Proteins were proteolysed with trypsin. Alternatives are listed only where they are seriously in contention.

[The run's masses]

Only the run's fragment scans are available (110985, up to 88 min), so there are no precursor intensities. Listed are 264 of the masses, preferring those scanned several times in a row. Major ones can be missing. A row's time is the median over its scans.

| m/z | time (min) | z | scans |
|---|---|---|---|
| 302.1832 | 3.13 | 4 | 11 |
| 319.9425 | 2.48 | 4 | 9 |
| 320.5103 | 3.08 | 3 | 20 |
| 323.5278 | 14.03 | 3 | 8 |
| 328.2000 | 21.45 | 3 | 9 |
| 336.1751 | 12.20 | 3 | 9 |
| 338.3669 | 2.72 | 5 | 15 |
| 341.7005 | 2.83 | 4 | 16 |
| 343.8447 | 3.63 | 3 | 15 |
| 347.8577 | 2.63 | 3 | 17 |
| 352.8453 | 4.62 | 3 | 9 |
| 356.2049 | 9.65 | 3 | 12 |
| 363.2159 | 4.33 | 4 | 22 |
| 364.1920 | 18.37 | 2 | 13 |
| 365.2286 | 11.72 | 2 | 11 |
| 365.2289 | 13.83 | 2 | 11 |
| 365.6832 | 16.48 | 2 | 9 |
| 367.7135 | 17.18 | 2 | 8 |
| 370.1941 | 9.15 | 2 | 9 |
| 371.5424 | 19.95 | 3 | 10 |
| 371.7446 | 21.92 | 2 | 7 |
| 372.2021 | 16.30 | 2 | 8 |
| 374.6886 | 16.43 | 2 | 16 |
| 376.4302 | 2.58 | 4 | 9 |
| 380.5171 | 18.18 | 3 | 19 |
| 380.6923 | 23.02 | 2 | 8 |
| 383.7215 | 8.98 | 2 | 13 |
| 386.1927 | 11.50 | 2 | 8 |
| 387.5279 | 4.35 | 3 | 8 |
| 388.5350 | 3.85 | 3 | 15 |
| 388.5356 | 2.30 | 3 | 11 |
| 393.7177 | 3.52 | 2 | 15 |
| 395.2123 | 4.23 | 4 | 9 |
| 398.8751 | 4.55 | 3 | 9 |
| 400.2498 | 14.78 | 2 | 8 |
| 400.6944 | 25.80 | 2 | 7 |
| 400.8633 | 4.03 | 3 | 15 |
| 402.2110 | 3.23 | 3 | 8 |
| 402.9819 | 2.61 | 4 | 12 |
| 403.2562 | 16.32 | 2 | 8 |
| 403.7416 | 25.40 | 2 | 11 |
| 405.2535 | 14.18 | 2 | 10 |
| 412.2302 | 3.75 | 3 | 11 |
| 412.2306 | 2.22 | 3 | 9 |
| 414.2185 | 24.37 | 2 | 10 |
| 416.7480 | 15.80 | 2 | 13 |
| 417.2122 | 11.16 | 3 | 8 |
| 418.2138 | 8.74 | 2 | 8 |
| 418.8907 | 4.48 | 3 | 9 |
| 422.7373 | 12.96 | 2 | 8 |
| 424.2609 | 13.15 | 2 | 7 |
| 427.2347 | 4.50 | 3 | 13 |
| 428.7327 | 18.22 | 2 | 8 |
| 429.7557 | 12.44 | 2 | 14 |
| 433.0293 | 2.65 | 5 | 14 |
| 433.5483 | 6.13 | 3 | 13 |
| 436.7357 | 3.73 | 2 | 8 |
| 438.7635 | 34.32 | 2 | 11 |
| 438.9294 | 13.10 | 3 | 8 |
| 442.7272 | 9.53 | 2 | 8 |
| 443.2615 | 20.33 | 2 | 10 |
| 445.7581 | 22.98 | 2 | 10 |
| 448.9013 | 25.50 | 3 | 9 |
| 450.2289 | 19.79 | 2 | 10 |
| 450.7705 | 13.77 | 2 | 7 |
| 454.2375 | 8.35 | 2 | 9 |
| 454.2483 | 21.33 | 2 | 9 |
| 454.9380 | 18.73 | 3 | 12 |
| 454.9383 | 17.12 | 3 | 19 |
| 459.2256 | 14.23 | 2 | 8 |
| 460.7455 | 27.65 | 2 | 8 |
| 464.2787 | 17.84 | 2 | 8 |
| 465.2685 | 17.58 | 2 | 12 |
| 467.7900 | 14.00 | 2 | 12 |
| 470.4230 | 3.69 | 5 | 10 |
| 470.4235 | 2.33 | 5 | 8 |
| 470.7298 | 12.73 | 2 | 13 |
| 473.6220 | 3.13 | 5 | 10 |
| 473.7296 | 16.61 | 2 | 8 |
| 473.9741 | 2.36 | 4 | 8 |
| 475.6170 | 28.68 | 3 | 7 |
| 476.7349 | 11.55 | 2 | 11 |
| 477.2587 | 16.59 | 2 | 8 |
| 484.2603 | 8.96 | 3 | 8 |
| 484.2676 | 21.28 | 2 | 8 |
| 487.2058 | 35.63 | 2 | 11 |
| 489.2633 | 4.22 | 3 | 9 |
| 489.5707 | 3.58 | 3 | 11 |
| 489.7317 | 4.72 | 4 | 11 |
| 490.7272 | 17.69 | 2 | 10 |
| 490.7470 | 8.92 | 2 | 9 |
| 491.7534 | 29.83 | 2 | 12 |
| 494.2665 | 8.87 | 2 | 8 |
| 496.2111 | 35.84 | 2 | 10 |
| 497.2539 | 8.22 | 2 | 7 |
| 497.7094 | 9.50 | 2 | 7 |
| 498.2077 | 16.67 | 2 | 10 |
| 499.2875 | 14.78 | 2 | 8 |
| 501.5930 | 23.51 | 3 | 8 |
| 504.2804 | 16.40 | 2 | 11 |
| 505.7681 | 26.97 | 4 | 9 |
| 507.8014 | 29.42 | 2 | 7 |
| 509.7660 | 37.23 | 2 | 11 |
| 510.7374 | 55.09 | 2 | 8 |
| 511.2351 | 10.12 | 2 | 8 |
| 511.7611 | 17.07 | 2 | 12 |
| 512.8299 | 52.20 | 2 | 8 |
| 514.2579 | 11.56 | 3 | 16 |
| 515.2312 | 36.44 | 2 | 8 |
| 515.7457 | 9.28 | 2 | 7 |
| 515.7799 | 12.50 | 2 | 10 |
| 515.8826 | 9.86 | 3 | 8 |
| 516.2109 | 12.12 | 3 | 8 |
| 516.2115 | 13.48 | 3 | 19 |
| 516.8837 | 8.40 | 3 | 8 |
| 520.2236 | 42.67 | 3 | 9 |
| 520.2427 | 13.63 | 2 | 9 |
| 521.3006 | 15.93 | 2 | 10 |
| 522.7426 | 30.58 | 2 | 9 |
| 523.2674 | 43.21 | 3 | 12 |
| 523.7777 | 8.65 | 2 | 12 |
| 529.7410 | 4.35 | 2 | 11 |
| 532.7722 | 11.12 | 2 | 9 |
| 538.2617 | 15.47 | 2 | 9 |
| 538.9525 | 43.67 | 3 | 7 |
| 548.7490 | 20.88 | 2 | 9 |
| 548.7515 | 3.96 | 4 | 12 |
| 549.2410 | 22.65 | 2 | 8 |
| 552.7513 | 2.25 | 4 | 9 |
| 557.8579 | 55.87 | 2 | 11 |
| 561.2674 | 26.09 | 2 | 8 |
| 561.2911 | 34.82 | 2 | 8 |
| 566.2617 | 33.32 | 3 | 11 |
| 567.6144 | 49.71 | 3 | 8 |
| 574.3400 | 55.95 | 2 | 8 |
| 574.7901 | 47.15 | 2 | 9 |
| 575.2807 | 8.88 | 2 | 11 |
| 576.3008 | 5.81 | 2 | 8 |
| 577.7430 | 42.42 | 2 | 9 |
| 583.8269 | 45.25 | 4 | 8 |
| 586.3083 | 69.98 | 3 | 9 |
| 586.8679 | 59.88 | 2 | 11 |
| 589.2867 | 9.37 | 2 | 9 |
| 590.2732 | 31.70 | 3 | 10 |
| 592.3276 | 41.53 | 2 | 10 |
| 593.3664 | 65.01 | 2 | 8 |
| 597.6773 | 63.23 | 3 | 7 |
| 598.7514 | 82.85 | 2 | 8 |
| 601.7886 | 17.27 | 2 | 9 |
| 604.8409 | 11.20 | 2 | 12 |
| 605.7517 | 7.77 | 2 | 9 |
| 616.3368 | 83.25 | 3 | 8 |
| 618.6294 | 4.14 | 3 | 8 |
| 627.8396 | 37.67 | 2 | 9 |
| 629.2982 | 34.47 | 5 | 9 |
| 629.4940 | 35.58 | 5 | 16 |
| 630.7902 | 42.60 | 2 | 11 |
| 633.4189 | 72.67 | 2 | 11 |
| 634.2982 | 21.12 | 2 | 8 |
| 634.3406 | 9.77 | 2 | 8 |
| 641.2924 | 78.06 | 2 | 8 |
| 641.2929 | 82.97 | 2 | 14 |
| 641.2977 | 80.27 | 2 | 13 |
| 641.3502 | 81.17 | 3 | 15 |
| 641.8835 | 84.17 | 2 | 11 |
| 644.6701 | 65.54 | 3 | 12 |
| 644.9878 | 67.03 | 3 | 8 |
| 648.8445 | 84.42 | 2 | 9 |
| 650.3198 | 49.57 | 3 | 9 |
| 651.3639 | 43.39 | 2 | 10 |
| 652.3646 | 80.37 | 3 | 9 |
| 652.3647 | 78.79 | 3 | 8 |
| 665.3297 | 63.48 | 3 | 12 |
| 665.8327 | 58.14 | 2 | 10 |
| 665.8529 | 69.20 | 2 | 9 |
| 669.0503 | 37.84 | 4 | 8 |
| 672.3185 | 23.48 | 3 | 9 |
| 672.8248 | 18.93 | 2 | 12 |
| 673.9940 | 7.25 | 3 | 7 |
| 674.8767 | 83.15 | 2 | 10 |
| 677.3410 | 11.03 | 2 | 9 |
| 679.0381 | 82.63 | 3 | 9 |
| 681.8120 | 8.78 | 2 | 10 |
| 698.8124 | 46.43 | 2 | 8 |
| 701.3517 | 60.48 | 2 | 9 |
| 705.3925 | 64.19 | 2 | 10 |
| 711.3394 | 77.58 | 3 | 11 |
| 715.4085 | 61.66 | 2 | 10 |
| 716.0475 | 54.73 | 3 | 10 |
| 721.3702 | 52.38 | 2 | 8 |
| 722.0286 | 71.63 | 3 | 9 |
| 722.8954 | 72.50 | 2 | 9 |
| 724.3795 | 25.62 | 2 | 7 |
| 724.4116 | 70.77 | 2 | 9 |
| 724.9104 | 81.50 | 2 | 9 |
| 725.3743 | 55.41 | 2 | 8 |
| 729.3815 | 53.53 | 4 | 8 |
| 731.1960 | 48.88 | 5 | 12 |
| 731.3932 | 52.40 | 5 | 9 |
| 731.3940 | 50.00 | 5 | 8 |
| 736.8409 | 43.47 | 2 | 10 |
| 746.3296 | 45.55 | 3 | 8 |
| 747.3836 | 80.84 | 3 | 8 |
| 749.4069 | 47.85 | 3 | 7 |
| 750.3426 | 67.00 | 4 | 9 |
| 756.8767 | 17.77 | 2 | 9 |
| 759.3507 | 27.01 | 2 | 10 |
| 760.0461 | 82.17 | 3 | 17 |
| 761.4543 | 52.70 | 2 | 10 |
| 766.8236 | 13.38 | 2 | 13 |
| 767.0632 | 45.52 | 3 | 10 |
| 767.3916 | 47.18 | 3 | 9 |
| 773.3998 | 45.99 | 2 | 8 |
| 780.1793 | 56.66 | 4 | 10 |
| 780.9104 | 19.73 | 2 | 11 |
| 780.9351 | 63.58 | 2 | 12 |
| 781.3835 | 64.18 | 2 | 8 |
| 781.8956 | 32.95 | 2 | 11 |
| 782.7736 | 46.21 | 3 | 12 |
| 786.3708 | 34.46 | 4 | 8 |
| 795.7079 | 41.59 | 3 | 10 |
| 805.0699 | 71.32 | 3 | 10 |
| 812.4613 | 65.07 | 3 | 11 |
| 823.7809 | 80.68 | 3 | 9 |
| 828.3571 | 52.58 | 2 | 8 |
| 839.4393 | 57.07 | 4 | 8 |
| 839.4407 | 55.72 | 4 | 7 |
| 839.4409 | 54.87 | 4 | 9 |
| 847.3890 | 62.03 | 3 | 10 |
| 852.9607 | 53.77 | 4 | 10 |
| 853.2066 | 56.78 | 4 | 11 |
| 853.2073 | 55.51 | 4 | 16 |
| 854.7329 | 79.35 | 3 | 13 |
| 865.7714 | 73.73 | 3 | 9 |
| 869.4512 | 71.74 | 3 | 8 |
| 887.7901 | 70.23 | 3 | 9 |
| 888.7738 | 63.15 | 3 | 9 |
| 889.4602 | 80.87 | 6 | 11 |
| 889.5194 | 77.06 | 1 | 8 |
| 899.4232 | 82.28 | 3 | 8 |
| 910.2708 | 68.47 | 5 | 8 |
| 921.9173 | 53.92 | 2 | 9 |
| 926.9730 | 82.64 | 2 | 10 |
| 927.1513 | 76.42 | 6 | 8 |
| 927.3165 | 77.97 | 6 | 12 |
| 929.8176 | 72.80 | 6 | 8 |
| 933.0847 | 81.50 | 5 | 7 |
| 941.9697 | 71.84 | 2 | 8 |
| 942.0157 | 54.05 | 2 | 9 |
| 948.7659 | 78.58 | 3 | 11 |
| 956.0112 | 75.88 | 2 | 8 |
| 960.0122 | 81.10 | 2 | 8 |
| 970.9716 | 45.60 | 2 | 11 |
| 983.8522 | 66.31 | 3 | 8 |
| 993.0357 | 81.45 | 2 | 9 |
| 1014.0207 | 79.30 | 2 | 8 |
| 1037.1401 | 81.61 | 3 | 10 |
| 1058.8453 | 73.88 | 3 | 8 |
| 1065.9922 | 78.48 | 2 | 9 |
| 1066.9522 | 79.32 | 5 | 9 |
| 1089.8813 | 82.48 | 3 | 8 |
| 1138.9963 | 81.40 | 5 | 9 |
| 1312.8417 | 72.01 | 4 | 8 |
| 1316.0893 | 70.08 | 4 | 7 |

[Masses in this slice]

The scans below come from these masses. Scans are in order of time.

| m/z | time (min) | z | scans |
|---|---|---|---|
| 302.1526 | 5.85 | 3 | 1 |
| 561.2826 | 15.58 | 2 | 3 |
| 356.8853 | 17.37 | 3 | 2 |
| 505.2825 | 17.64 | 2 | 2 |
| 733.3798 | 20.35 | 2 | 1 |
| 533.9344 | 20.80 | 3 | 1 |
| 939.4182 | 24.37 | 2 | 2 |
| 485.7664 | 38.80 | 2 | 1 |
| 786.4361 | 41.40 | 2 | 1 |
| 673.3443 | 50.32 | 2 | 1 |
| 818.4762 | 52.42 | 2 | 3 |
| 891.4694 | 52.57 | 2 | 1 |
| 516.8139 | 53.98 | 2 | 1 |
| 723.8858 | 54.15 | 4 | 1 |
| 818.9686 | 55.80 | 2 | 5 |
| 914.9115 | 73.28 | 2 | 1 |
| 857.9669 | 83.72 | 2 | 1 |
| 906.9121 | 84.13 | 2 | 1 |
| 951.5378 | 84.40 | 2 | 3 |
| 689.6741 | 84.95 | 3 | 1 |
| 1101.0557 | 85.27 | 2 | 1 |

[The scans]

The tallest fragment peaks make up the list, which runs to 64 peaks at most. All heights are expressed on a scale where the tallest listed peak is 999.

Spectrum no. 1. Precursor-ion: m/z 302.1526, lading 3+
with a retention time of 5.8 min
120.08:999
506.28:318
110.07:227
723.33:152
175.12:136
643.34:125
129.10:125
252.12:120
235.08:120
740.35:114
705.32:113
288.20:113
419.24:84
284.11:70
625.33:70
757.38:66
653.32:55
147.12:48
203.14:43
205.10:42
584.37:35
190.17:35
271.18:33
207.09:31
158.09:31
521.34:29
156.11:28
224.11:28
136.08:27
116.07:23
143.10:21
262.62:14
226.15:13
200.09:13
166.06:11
First choice: FNHSMIR, almost certain
Identified fragments: F immonium (120.08), y4 (506.28), H immonium (110.07), y1 (175.12), y5 (643.34), y6-NH3 (740.35), y2 (288.20), y3 (419.24), y5-H2O (625.33), y6 (757.38), y2-NH3 (271.18), y1-NH3 (158.09), b3++ (200.09)

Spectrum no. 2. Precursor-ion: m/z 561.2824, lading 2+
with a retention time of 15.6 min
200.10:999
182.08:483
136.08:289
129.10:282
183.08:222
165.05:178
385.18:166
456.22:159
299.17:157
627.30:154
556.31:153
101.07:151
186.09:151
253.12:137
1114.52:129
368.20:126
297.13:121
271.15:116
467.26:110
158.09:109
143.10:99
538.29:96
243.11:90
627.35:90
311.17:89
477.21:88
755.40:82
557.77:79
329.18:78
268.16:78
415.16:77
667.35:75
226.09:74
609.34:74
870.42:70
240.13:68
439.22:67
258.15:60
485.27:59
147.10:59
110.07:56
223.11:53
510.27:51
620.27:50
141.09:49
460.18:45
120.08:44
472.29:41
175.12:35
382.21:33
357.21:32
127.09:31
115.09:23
First choice: AQVSVAAQNAY, almost certain
Identified fragments: b2 (200.10), y1 (182.08), Y immonium (136.08), b2-NH3 (183.08), AAQN internal (385.18), b3 (299.17), b6 (556.31), Q immonium (101.07), NA internal (186.09), y2 (253.12), b5-H2O (467.26), NA-CO internal (158.09), b6-H2O (538.29), b7 (627.35), y4-H2O (477.21), b8 (755.40), SVAA internal (329.18), b7-H2O (609.34), SVA-H2O internal (240.13), SVA internal (258.15), b5 (485.27), y6-NH3 (620.27), VSVA internal (357.21)

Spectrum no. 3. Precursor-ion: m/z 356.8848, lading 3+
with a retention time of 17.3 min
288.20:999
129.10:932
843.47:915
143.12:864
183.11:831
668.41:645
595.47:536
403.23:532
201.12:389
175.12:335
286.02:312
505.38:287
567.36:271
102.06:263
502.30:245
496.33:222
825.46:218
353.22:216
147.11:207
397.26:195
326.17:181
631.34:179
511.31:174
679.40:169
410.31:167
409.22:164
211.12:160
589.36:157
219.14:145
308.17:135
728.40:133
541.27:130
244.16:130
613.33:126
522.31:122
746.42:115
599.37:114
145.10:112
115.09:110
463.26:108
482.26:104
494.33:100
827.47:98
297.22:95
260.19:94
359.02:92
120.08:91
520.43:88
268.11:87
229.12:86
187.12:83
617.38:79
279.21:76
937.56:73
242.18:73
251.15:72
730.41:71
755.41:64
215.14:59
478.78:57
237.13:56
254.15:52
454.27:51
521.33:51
First choice: LKPVEVDLR, almost certain
Identified fragments: y2 (288.20), y3 (403.23), y1 (175.12), y4 (502.30), PVE internal (326.17), y5 (631.34), y5-H2O (613.33), y7 (827.47), y6 (730.41), KPVE internal (454.27)

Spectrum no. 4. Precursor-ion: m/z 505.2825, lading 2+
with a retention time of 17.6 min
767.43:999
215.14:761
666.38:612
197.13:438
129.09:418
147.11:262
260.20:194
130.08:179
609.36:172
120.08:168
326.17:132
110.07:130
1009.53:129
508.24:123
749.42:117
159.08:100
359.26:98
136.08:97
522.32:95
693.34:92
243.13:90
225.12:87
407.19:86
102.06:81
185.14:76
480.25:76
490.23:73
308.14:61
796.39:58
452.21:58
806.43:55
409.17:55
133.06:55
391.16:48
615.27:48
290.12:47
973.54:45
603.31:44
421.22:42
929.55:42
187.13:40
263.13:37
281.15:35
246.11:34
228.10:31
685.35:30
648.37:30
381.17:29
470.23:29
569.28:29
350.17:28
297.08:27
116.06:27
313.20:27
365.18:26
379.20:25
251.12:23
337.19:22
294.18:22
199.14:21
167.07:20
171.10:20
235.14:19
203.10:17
First choice: EITGSYVIK, almost certain
Identified fragments: y7 (767.43), a2 (215.14), y6 (666.38), y1 (147.11), y2 (260.20), y5 (609.36), b3-H2O (326.17), y7-H2O (749.42), Y immonium (136.08), y4 (522.32), b2 (243.13), b2-H2O (225.12), GSYV internal (407.19), a1 (102.06), TGSY internal (409.17), TGS internal (246.11), TGS-H2O internal (228.10), y6-H2O (648.37), b5-H2O (470.23), SYV internal (350.17)

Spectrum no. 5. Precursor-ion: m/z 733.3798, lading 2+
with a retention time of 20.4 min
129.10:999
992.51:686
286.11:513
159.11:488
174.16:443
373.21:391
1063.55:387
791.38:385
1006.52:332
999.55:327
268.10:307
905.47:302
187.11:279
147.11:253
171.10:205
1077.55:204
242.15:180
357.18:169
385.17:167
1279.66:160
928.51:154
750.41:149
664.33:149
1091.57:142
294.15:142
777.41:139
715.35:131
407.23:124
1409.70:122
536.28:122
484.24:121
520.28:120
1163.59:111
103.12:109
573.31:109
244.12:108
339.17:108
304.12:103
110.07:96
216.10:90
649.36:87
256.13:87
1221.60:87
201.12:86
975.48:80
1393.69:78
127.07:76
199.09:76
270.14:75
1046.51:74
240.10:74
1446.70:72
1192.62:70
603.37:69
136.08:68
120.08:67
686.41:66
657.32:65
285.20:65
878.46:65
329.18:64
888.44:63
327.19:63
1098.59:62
First choice: SVSTVSQLYQPEK, almost certain
Identified fragments: y1-H2O (129.10), y8 (992.51), a2 (159.11), y3 (373.21), y7 (905.47), b2 (187.11), b4-H2O (357.18), y11 (1279.66), y5 (664.33), y9 (1091.57), y6 (777.41), y4-NH3 (484.24), y8-NH3 (975.48), y10 (1192.62), Y immonium (136.08), SQL internal (329.18), y7-NH3 (888.44)
Another precursor seems to contribute: DSTVANQTLELM(+15.99)K [z=2] - y2 (294.15), y3 (407.23), y4 (536.28), y5 (649.36), y6 (750.41), y7 (878.46), y9 (1063.55)

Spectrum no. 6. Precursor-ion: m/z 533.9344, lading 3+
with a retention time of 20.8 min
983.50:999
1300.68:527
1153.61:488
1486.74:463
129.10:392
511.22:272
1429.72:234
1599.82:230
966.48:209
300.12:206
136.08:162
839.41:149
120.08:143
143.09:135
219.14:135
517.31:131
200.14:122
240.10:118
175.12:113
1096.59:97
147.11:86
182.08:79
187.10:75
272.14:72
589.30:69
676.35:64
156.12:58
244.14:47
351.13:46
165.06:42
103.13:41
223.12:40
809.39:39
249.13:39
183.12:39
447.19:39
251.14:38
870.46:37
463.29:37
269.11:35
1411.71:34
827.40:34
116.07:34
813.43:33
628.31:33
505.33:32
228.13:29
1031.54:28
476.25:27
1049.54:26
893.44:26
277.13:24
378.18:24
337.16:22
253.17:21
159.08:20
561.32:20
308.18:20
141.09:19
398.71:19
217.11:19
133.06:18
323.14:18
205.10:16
First choice: unassigned

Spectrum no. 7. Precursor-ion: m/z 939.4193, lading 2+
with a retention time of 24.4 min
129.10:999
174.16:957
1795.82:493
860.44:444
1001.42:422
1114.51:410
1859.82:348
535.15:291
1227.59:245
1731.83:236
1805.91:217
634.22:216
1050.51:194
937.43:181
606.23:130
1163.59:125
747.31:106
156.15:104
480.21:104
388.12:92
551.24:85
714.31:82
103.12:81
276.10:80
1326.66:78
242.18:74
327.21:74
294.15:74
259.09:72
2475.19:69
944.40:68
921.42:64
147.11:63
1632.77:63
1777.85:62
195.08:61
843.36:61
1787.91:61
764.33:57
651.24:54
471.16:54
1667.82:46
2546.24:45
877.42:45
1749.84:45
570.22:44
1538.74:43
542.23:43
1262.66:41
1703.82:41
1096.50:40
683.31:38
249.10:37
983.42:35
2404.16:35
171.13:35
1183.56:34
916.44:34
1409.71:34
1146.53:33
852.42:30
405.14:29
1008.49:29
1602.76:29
First choice: QMEM(+31.99)VILGTEYAGEM(+15.99)K, highly likely
Identified fragments: y1-H2O (129.10), y9 (1001.42), y10 (1114.51), b4-NH3 (535.15), y11 (1227.59), b5-NH3 (634.22), y10-CH4SO (1050.51), y9-CH4SO (937.43), y11-CH4SO (1163.59), b6-NH3 (747.31), y4 (480.21), y5 (551.24), y6 (714.31), y12 (1326.66), y2 (294.15), y8 (944.40), y7 (843.36), b6 (764.33), b5 (651.24), b7 (877.42), y12-CH4SO (1262.66), y10-H2O (1096.50), y9-H2O (983.42), b10-H2O (1146.53)

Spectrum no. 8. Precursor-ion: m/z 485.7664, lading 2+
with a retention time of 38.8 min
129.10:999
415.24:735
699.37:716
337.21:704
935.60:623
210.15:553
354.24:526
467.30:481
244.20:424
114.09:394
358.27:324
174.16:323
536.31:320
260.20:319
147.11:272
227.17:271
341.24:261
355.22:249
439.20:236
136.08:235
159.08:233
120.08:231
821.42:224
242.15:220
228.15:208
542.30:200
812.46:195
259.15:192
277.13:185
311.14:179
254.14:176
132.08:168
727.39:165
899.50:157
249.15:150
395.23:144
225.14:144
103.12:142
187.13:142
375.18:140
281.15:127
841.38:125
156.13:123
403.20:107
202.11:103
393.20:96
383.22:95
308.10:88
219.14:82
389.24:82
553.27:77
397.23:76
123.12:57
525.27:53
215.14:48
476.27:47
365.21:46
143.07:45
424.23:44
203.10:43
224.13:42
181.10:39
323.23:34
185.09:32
First choice: GTIYFELK, almost certain
Identified fragments: y1-H2O (129.10), y5 (699.37), y4 (536.31), y2 (260.20), y1 (147.11), Y immonium (136.08), F immonium (120.08), y6 (812.46), y3 (389.24)

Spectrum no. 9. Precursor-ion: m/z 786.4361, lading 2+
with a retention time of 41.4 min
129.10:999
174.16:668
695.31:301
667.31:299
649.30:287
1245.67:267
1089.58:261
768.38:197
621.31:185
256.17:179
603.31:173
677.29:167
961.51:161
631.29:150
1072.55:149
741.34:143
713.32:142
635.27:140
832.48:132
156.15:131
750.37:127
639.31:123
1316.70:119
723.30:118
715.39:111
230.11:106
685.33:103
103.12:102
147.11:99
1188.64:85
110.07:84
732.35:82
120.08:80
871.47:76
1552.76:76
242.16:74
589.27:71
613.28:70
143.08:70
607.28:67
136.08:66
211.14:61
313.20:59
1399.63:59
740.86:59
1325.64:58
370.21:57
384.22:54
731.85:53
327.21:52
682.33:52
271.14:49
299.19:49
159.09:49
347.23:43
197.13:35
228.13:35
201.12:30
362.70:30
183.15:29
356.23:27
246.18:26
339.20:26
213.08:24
First choice: AALAGVQEIDGSLTVK, almost certain
Identified fragments: y1-H2O (129.10), y12 (1245.67), y10 (1089.58), b3 (256.17), y9 (961.51), y10-NH3 (1072.55), y8 (832.48), y13 (1316.70), y14++ (715.39), y1 (147.11), y11 (1188.64), b5 (384.22), b4 (327.21), y3 (347.23), AGV internal (228.13), a5 (356.23), y2 (246.18)

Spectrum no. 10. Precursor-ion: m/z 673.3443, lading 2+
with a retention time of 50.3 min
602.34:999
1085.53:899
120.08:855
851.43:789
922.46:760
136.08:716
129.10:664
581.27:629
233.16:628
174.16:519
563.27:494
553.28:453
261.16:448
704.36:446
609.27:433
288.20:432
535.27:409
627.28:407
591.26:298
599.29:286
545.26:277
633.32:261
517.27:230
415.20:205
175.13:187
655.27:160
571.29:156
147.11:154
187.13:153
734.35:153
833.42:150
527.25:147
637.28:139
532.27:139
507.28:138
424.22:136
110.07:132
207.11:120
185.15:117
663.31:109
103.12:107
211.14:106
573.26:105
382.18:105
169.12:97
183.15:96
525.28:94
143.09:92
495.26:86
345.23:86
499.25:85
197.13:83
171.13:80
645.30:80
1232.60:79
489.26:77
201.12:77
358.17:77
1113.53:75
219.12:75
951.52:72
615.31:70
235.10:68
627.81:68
First choice: LFYAFATEDLR, almost certain
Identified fragments: y9 (1085.53), F immonium (120.08), y7 (851.43), y8 (922.46), Y immonium (136.08), a2 (233.16), b2 (261.16), y6 (704.36), y2 (288.20), y5 (633.32), y7-H2O (833.42), y4 (532.27), b3 (424.22), FYA internal (382.18), b4 (495.26), y10 (1232.60), y5-H2O (615.31)

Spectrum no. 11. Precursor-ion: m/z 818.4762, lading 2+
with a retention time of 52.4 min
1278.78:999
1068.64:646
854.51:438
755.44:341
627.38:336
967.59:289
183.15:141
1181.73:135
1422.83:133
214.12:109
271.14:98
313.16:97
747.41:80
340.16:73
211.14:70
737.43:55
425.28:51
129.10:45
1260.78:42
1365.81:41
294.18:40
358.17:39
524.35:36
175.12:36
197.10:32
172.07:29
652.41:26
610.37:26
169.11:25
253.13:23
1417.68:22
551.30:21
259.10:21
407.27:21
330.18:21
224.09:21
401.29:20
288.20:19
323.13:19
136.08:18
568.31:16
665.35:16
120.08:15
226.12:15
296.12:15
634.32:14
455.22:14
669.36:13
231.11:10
First choice: VNGSPITLVQPEILR, almost certain
Identified fragments: y11 (1278.78), y9 (1068.64), y7 (854.51), y6 (755.44), y5 (627.38), y8 (967.59), PI-CO internal (183.15), y10 (1181.73), y13 (1422.83), b2 (214.12), b3 (271.14), b4-H2O (340.16), PI internal (211.14), y6-H2O (737.43), PITL internal (425.28), y11-H2O (1260.78), y12 (1365.81), b4 (358.17), y1 (175.12), NG internal (172.07), b3-H2O (253.13), NGS internal (259.10), a4 (330.18), y3 (401.29), y2 (288.20), b6 (568.31), QP internal (226.12), b5 (455.22), b7 (669.36)

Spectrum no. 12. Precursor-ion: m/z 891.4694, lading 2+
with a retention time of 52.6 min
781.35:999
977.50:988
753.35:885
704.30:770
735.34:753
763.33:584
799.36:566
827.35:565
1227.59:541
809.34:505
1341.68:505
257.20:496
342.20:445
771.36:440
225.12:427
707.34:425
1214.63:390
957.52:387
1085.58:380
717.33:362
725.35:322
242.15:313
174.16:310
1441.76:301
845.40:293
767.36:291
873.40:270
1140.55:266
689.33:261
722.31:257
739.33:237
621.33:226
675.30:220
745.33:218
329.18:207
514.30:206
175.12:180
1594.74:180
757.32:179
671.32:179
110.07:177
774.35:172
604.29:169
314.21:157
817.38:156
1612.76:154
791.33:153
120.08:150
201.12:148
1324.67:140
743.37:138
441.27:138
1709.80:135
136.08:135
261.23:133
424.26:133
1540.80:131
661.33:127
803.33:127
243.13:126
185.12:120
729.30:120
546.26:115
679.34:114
First choice: LQSLLSYPIYGDEVGK, highly likely
Identified fragments: y9 (977.50), y11 (1227.59), b2-NH3 (225.12), b2 (242.15), y7 (767.36), y10 (1140.55), b3 (329.18), y6 (604.29), Y immonium (136.08), b4-H2O (424.26), y14 (1540.80)

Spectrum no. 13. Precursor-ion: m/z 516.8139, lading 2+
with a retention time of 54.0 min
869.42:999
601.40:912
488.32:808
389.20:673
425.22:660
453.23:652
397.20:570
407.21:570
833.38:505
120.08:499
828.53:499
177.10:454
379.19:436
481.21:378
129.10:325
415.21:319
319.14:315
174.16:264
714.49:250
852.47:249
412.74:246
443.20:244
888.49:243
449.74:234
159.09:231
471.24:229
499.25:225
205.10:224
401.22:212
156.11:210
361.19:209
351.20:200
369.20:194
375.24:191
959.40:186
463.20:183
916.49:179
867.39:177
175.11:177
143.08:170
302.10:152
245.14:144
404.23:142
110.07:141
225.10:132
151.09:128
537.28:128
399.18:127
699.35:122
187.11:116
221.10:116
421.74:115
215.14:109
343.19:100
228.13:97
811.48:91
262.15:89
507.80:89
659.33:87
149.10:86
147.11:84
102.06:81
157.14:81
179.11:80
First choice: GFNLILISR, almost certain
Identified fragments: y5 (601.40), y4 (488.32), F immonium (120.08), y7 (828.53), a2 (177.10), b3 (319.14), y6 (714.49), b2 (205.10), y3 (375.24), y2 (262.15)

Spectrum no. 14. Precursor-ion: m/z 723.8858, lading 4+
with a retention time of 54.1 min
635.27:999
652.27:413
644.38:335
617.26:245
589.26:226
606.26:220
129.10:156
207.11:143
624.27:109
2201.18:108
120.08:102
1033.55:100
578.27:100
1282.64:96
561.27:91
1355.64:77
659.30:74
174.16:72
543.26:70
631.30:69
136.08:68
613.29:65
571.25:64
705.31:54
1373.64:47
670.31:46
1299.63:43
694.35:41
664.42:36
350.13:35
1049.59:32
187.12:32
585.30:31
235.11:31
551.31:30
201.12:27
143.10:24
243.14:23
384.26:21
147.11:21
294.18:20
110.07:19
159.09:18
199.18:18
First choice: SFDVNKPGAEIDDLKGGVAGGSILTGVFK at M+1, highly likely
Identified fragments: y1-H2O (129.10), a2 (207.11), y23 (2201.18), F immonium (120.08), b3 (350.13), y11 (1049.59), b2 (235.11), y5 (551.31), y1 (147.11), y2 (294.18)

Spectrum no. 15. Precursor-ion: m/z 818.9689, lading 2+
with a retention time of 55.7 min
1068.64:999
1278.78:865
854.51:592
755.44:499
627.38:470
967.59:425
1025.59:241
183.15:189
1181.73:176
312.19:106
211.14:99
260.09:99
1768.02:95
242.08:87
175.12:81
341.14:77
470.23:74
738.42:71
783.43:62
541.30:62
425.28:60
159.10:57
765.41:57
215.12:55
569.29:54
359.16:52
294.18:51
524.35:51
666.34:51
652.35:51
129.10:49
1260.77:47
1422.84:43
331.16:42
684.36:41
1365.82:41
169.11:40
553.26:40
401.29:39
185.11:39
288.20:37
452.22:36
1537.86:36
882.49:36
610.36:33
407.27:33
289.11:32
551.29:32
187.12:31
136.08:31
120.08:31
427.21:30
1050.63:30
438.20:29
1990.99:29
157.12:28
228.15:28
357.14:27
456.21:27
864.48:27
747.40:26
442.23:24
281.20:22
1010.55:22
Relative to scan 11, the neutral mass is about 0.99 Da heavier. The peaks in common include scan 11's y6, y7, y8, y9, y10, y11, y12 and y13. Moved by the same mass: that scan's b4 to 359.16, b5 to 456.21, b6 to 569.29.
First choice: VN(+0.98)GSPITLVQPEILR, almost certain
Identified fragments: y9 (1068.64), y11 (1278.78), y7 (854.51), y6 (755.44), y5 (627.38), y8 (967.59), PI-CO internal (183.15), y10 (1181.73), PI internal (211.14), y1 (175.12), b4-H2O (341.14), y6-NH3 (738.42), b8 (783.43), a6 (541.30), PITL internal (425.28), b8-H2O (765.41), b6 (569.29), b4 (359.16), PITLV internal (524.35), y11-H2O (1260.77), y13 (1422.84), a4 (331.16), y12 (1365.82), y3 (401.29), y2 (288.20), y14 (1537.86), b9 (882.49), y5-NH3 (610.36), b6-H2O (551.29), y9-H2O (1050.63), b5-H2O (438.20), N(+0.98)GSP internal (357.14), b5 (456.21), b9-H2O (864.48), b10 (1010.55)

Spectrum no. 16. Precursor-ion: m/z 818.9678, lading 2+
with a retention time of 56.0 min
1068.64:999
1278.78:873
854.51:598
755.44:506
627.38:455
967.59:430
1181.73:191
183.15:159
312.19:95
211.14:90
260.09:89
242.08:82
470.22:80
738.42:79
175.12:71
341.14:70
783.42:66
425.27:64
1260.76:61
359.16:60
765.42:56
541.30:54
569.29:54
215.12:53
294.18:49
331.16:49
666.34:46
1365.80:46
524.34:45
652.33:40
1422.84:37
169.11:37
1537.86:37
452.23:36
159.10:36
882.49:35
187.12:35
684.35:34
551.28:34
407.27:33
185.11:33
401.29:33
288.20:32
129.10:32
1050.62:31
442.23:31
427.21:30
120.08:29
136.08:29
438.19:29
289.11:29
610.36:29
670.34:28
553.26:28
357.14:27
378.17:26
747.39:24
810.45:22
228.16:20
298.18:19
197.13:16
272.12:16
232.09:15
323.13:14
Same precursor as scan 15 and at about the same time. Recurring here: that scan's y7, y8, y9, y10, y11, y12, y13 and y14.
First choice: VN(+0.98)GSPITLVQPEILR, almost certain
Identified fragments: y9 (1068.64), y11 (1278.78), y7 (854.51), y6 (755.44), y5 (627.38), y8 (967.59), y10 (1181.73), PI-CO internal (183.15), PI internal (211.14), N(+0.98)GS internal (260.09), y6-NH3 (738.42), y1 (175.12), b4-H2O (341.14), b8 (783.42), y11-H2O (1260.76), b4 (359.16), b8-H2O (765.42), a6 (541.30), b6 (569.29), a4 (331.16), y12 (1365.80), PITLV internal (524.34), b7-H2O (652.33), y13 (1422.84), y14 (1537.86), b9 (882.49), b6-H2O (551.28), y3 (401.29), y2 (288.20), y9-H2O (1050.62), b5-H2O (438.19), y5-NH3 (610.36), b7 (670.34), N(+0.98)GSP internal (357.14), parent-NH3++ (810.45), SPI internal (298.18), b3 (272.12)

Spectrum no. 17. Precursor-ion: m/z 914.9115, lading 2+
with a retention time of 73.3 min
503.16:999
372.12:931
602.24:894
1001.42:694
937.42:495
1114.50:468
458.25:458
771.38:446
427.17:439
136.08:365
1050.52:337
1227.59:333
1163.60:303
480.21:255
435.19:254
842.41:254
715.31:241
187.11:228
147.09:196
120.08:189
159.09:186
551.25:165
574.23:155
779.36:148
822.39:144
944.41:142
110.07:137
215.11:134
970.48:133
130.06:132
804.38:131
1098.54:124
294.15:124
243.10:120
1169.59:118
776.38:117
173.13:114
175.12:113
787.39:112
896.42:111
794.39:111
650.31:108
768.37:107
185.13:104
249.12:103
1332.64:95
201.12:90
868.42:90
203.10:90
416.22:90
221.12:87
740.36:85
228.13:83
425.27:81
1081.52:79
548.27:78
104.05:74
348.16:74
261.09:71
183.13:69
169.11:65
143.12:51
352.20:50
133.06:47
Compared with scan 7, the neutral mass is about 49.02 Da lighter. The peaks in common include that scan's y2, y4, y5, y8, y9, y10 and y11. Moved by the same mass: that scan's b5 to 602.24, b6 to 715.31.
First choice: (-17.03)-QMEMVILGTEYAGEM(+15.99)K, almost certain
Identified fragments: b4 (503.16), b3 (372.12), b5 (602.24), y9 (1001.42), y9-CH4SO (937.42), y10 (1114.50), Y immonium (136.08), y10-CH4SO (1050.52), y11 (1227.59), y4 (480.21), b6 (715.31), y5 (551.25), y7-CH4SO (779.36), y8 (944.41), y2 (294.15), y6-CH4SO (650.31), y4-CH4SO (416.22), M immonium (104.05), ME internal (261.09)

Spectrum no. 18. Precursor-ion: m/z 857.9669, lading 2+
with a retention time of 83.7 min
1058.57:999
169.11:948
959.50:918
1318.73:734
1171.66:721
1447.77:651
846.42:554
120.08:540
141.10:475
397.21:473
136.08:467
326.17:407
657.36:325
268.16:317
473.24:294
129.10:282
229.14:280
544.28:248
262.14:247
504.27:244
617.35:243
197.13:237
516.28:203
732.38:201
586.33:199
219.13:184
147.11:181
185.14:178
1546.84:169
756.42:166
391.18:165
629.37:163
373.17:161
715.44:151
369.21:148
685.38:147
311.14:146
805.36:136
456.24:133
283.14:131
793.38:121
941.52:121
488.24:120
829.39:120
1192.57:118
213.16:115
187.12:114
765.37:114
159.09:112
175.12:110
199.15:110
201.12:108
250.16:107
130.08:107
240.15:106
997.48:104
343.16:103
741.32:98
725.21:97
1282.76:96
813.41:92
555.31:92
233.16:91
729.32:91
First choice: APVEFLVLNDLLEDK, almost certain
Identified fragments: y9 (1058.57), y8 (959.50), y11 (1318.73), y10 (1171.66), y12 (1447.77), y7 (846.42), F immonium (120.08), b4 (397.21), PVE internal (326.17), b6 (657.36), b3 (268.16), PVEF internal (473.24), y1-H2O (129.10), b5 (544.28), y2 (262.14), y4 (504.27), y5 (617.35), PV internal (197.13), a5 (516.28), y6 (732.38), y10++ (586.33), y1 (147.11), y13 (1546.84), y3 (391.18), a6 (629.37), y3-H2O (373.17), a4 (369.21), LNDL internal (456.24), y7-NH3 (829.39), LV internal (213.16), b3-H2O (250.16), LND internal (343.16)

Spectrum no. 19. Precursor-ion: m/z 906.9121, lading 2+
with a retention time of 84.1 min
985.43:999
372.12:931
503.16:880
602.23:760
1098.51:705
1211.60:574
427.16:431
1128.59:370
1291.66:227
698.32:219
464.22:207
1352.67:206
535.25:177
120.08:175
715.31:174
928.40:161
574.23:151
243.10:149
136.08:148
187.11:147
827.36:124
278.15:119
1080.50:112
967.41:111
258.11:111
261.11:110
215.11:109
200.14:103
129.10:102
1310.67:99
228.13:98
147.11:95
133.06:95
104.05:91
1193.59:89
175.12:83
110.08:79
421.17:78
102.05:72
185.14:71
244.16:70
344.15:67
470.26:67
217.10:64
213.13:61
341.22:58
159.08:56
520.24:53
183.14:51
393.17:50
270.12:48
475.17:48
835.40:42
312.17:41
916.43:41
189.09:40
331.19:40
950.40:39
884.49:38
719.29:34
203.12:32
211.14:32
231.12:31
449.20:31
Against scan 17, this peptide measures about 16.00 Da lighter. The peaks in common include scan 17's b3, b4, b5 and b6. Shifted by that mass: scan 17's y2 to 278.15, y4 to 464.22, y5 to 535.25, y8 to 928.40, y9 to 985.43.
First choice: (-17.03)-QMEMVILGTEYAGEMK, almost certain
Identified fragments: y9 (985.43), b3 (372.12), b4 (503.16), b5 (602.23), y10 (1098.51), y11 (1211.60), y6 (698.32), y4 (464.22), y5 (535.25), b6 (715.31), y8 (928.40), a5 (574.23), Y immonium (136.08), y7 (827.36), y2 (278.15), y10-H2O (1080.50), y9-H2O (967.41), y12 (1310.67), y1 (147.11), M immonium (104.05), y11-H2O (1193.59), EYAG internal (421.17), E immonium (102.05), a4 (475.17), MV-CO internal (203.12), MV internal (231.12)

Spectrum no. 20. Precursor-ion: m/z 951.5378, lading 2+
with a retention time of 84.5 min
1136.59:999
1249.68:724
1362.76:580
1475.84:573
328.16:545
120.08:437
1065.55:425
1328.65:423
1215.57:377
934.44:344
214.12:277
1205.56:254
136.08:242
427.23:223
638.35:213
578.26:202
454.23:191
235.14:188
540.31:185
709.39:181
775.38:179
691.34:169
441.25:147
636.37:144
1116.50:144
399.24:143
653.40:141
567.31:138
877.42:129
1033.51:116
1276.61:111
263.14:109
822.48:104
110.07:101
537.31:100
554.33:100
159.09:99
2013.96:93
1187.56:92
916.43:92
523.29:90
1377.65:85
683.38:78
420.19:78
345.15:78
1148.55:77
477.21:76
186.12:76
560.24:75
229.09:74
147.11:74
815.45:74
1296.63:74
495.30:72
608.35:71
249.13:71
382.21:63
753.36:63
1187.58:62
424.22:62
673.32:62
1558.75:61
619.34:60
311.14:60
First choice: VNNVLLIADQLAAISGYK, almost certain
Identified fragments: y11 (1136.59), y12 (1249.68), y13 (1362.76), y14 (1475.84), b3 (328.16), y10 (1065.55), b2 (214.12), Y immonium (136.08), b4 (427.23), y6 (638.35), y4 (454.23), b5 (540.31), y7 (709.39), b6-NH3 (636.37), a4 (399.24), b6 (653.40), y5 (567.31), y8 (822.48), b5-NH3 (523.29), a2 (186.12), NN internal (229.09)

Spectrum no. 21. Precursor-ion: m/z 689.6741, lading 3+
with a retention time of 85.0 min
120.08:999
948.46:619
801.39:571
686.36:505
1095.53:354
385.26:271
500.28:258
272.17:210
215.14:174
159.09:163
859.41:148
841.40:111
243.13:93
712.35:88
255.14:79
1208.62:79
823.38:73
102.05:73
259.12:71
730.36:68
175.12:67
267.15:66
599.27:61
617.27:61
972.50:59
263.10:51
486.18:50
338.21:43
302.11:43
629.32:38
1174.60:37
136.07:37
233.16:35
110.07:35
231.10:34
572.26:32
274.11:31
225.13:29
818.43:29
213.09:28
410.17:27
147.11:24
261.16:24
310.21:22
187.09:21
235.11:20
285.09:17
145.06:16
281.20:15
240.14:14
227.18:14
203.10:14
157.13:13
First choice: ELLGSETELFFDWDLPR, almost certain
Identified fragments: F immonium (120.08), y7 (948.46), y6 (801.39), y5 (686.36), y8 (1095.53), y3 (385.26), y4 (500.28), y2 (272.17), a2 (215.14), W immonium (159.09), b8 (859.41), b8-H2O (841.40), b2 (243.13), b7-H2O (712.35), y2-NH3 (255.14), y9 (1208.62), a1 (102.05), b7 (730.36), y1 (175.12), b9 (972.50), FD internal (263.10), b3-H2O (338.21), DW internal (302.11), b6 (629.32), LF-CO internal (233.16), ET internal (231.10), b2-H2O (225.13), ET-H2O internal (213.09), FFD internal (410.17), LF internal (261.16), FD-CO internal (235.11), GS internal (145.06), LL internal (227.18), ET-CO internal (203.10)

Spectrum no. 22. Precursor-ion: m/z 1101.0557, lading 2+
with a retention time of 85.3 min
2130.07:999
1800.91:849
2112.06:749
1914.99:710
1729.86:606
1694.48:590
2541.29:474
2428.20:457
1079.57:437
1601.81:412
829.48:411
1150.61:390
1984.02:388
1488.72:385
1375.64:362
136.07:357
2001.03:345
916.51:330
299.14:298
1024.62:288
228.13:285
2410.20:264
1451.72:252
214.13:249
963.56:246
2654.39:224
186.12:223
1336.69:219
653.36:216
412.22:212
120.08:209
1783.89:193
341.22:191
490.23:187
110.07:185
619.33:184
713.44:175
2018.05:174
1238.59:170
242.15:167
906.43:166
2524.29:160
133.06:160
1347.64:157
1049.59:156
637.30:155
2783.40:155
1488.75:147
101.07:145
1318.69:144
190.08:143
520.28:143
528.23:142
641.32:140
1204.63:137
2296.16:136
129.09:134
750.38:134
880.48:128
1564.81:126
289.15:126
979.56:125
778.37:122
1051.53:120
First choice: FDINFLDWAYSPIVQSGTK, highly likely
Identified fragments: y10 (1079.57), y8 (829.48), y11 (1150.61), Y immonium (136.07), y9 (916.51), y13 (1451.72), y12 (1336.69), F immonium (120.08), IVQ internal (341.22), b4 (490.23), y6 (619.33), b5 (637.30), Q immonium (101.07), y12-H2O (1318.69), y5 (520.28), b6 (750.38), y14 (1564.81)

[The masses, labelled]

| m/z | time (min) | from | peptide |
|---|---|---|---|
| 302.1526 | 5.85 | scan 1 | FNHSMIR |
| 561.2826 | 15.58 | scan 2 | AQVSVAAQNAY |
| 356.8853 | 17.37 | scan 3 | LKPVEVDLR |
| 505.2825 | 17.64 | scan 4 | EITGSYVIK |
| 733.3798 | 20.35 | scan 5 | SVSTVSQLYQPEK |
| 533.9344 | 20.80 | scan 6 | unknown |
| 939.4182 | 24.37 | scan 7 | QMEM(+31.99)VILGTEYAGEM(+15.99)K |
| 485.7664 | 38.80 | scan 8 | GTIYFELK |
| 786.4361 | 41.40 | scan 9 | AALAGVQEIDGSLTVK |
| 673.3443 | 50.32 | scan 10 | LFYAFATEDLR |
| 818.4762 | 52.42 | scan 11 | VNGSPITLVQPEILR |
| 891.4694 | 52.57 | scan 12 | LQSLLSYPIYGDEVGK |
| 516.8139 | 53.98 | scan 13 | GFNLILISR |
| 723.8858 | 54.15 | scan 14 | SFDVNKPGAEIDDLKGGVAGGSILTGVFK at M+1 |
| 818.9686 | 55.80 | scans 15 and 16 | VN(+0.98)GSPITLVQPEILR |
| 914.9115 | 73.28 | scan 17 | (-17.03)-QMEMVILGTEYAGEM(+15.99)K |
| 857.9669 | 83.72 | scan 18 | APVEFLVLNDLLEDK |
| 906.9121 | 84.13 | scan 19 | (-17.03)-QMEMVILGTEYAGEMK |
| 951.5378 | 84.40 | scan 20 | VNNVLLIADQLAAISGYK |
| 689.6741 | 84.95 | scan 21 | ELLGSETELFFDWDLPR |
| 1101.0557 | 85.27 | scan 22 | FDINFLDWAYSPIVQSGTK |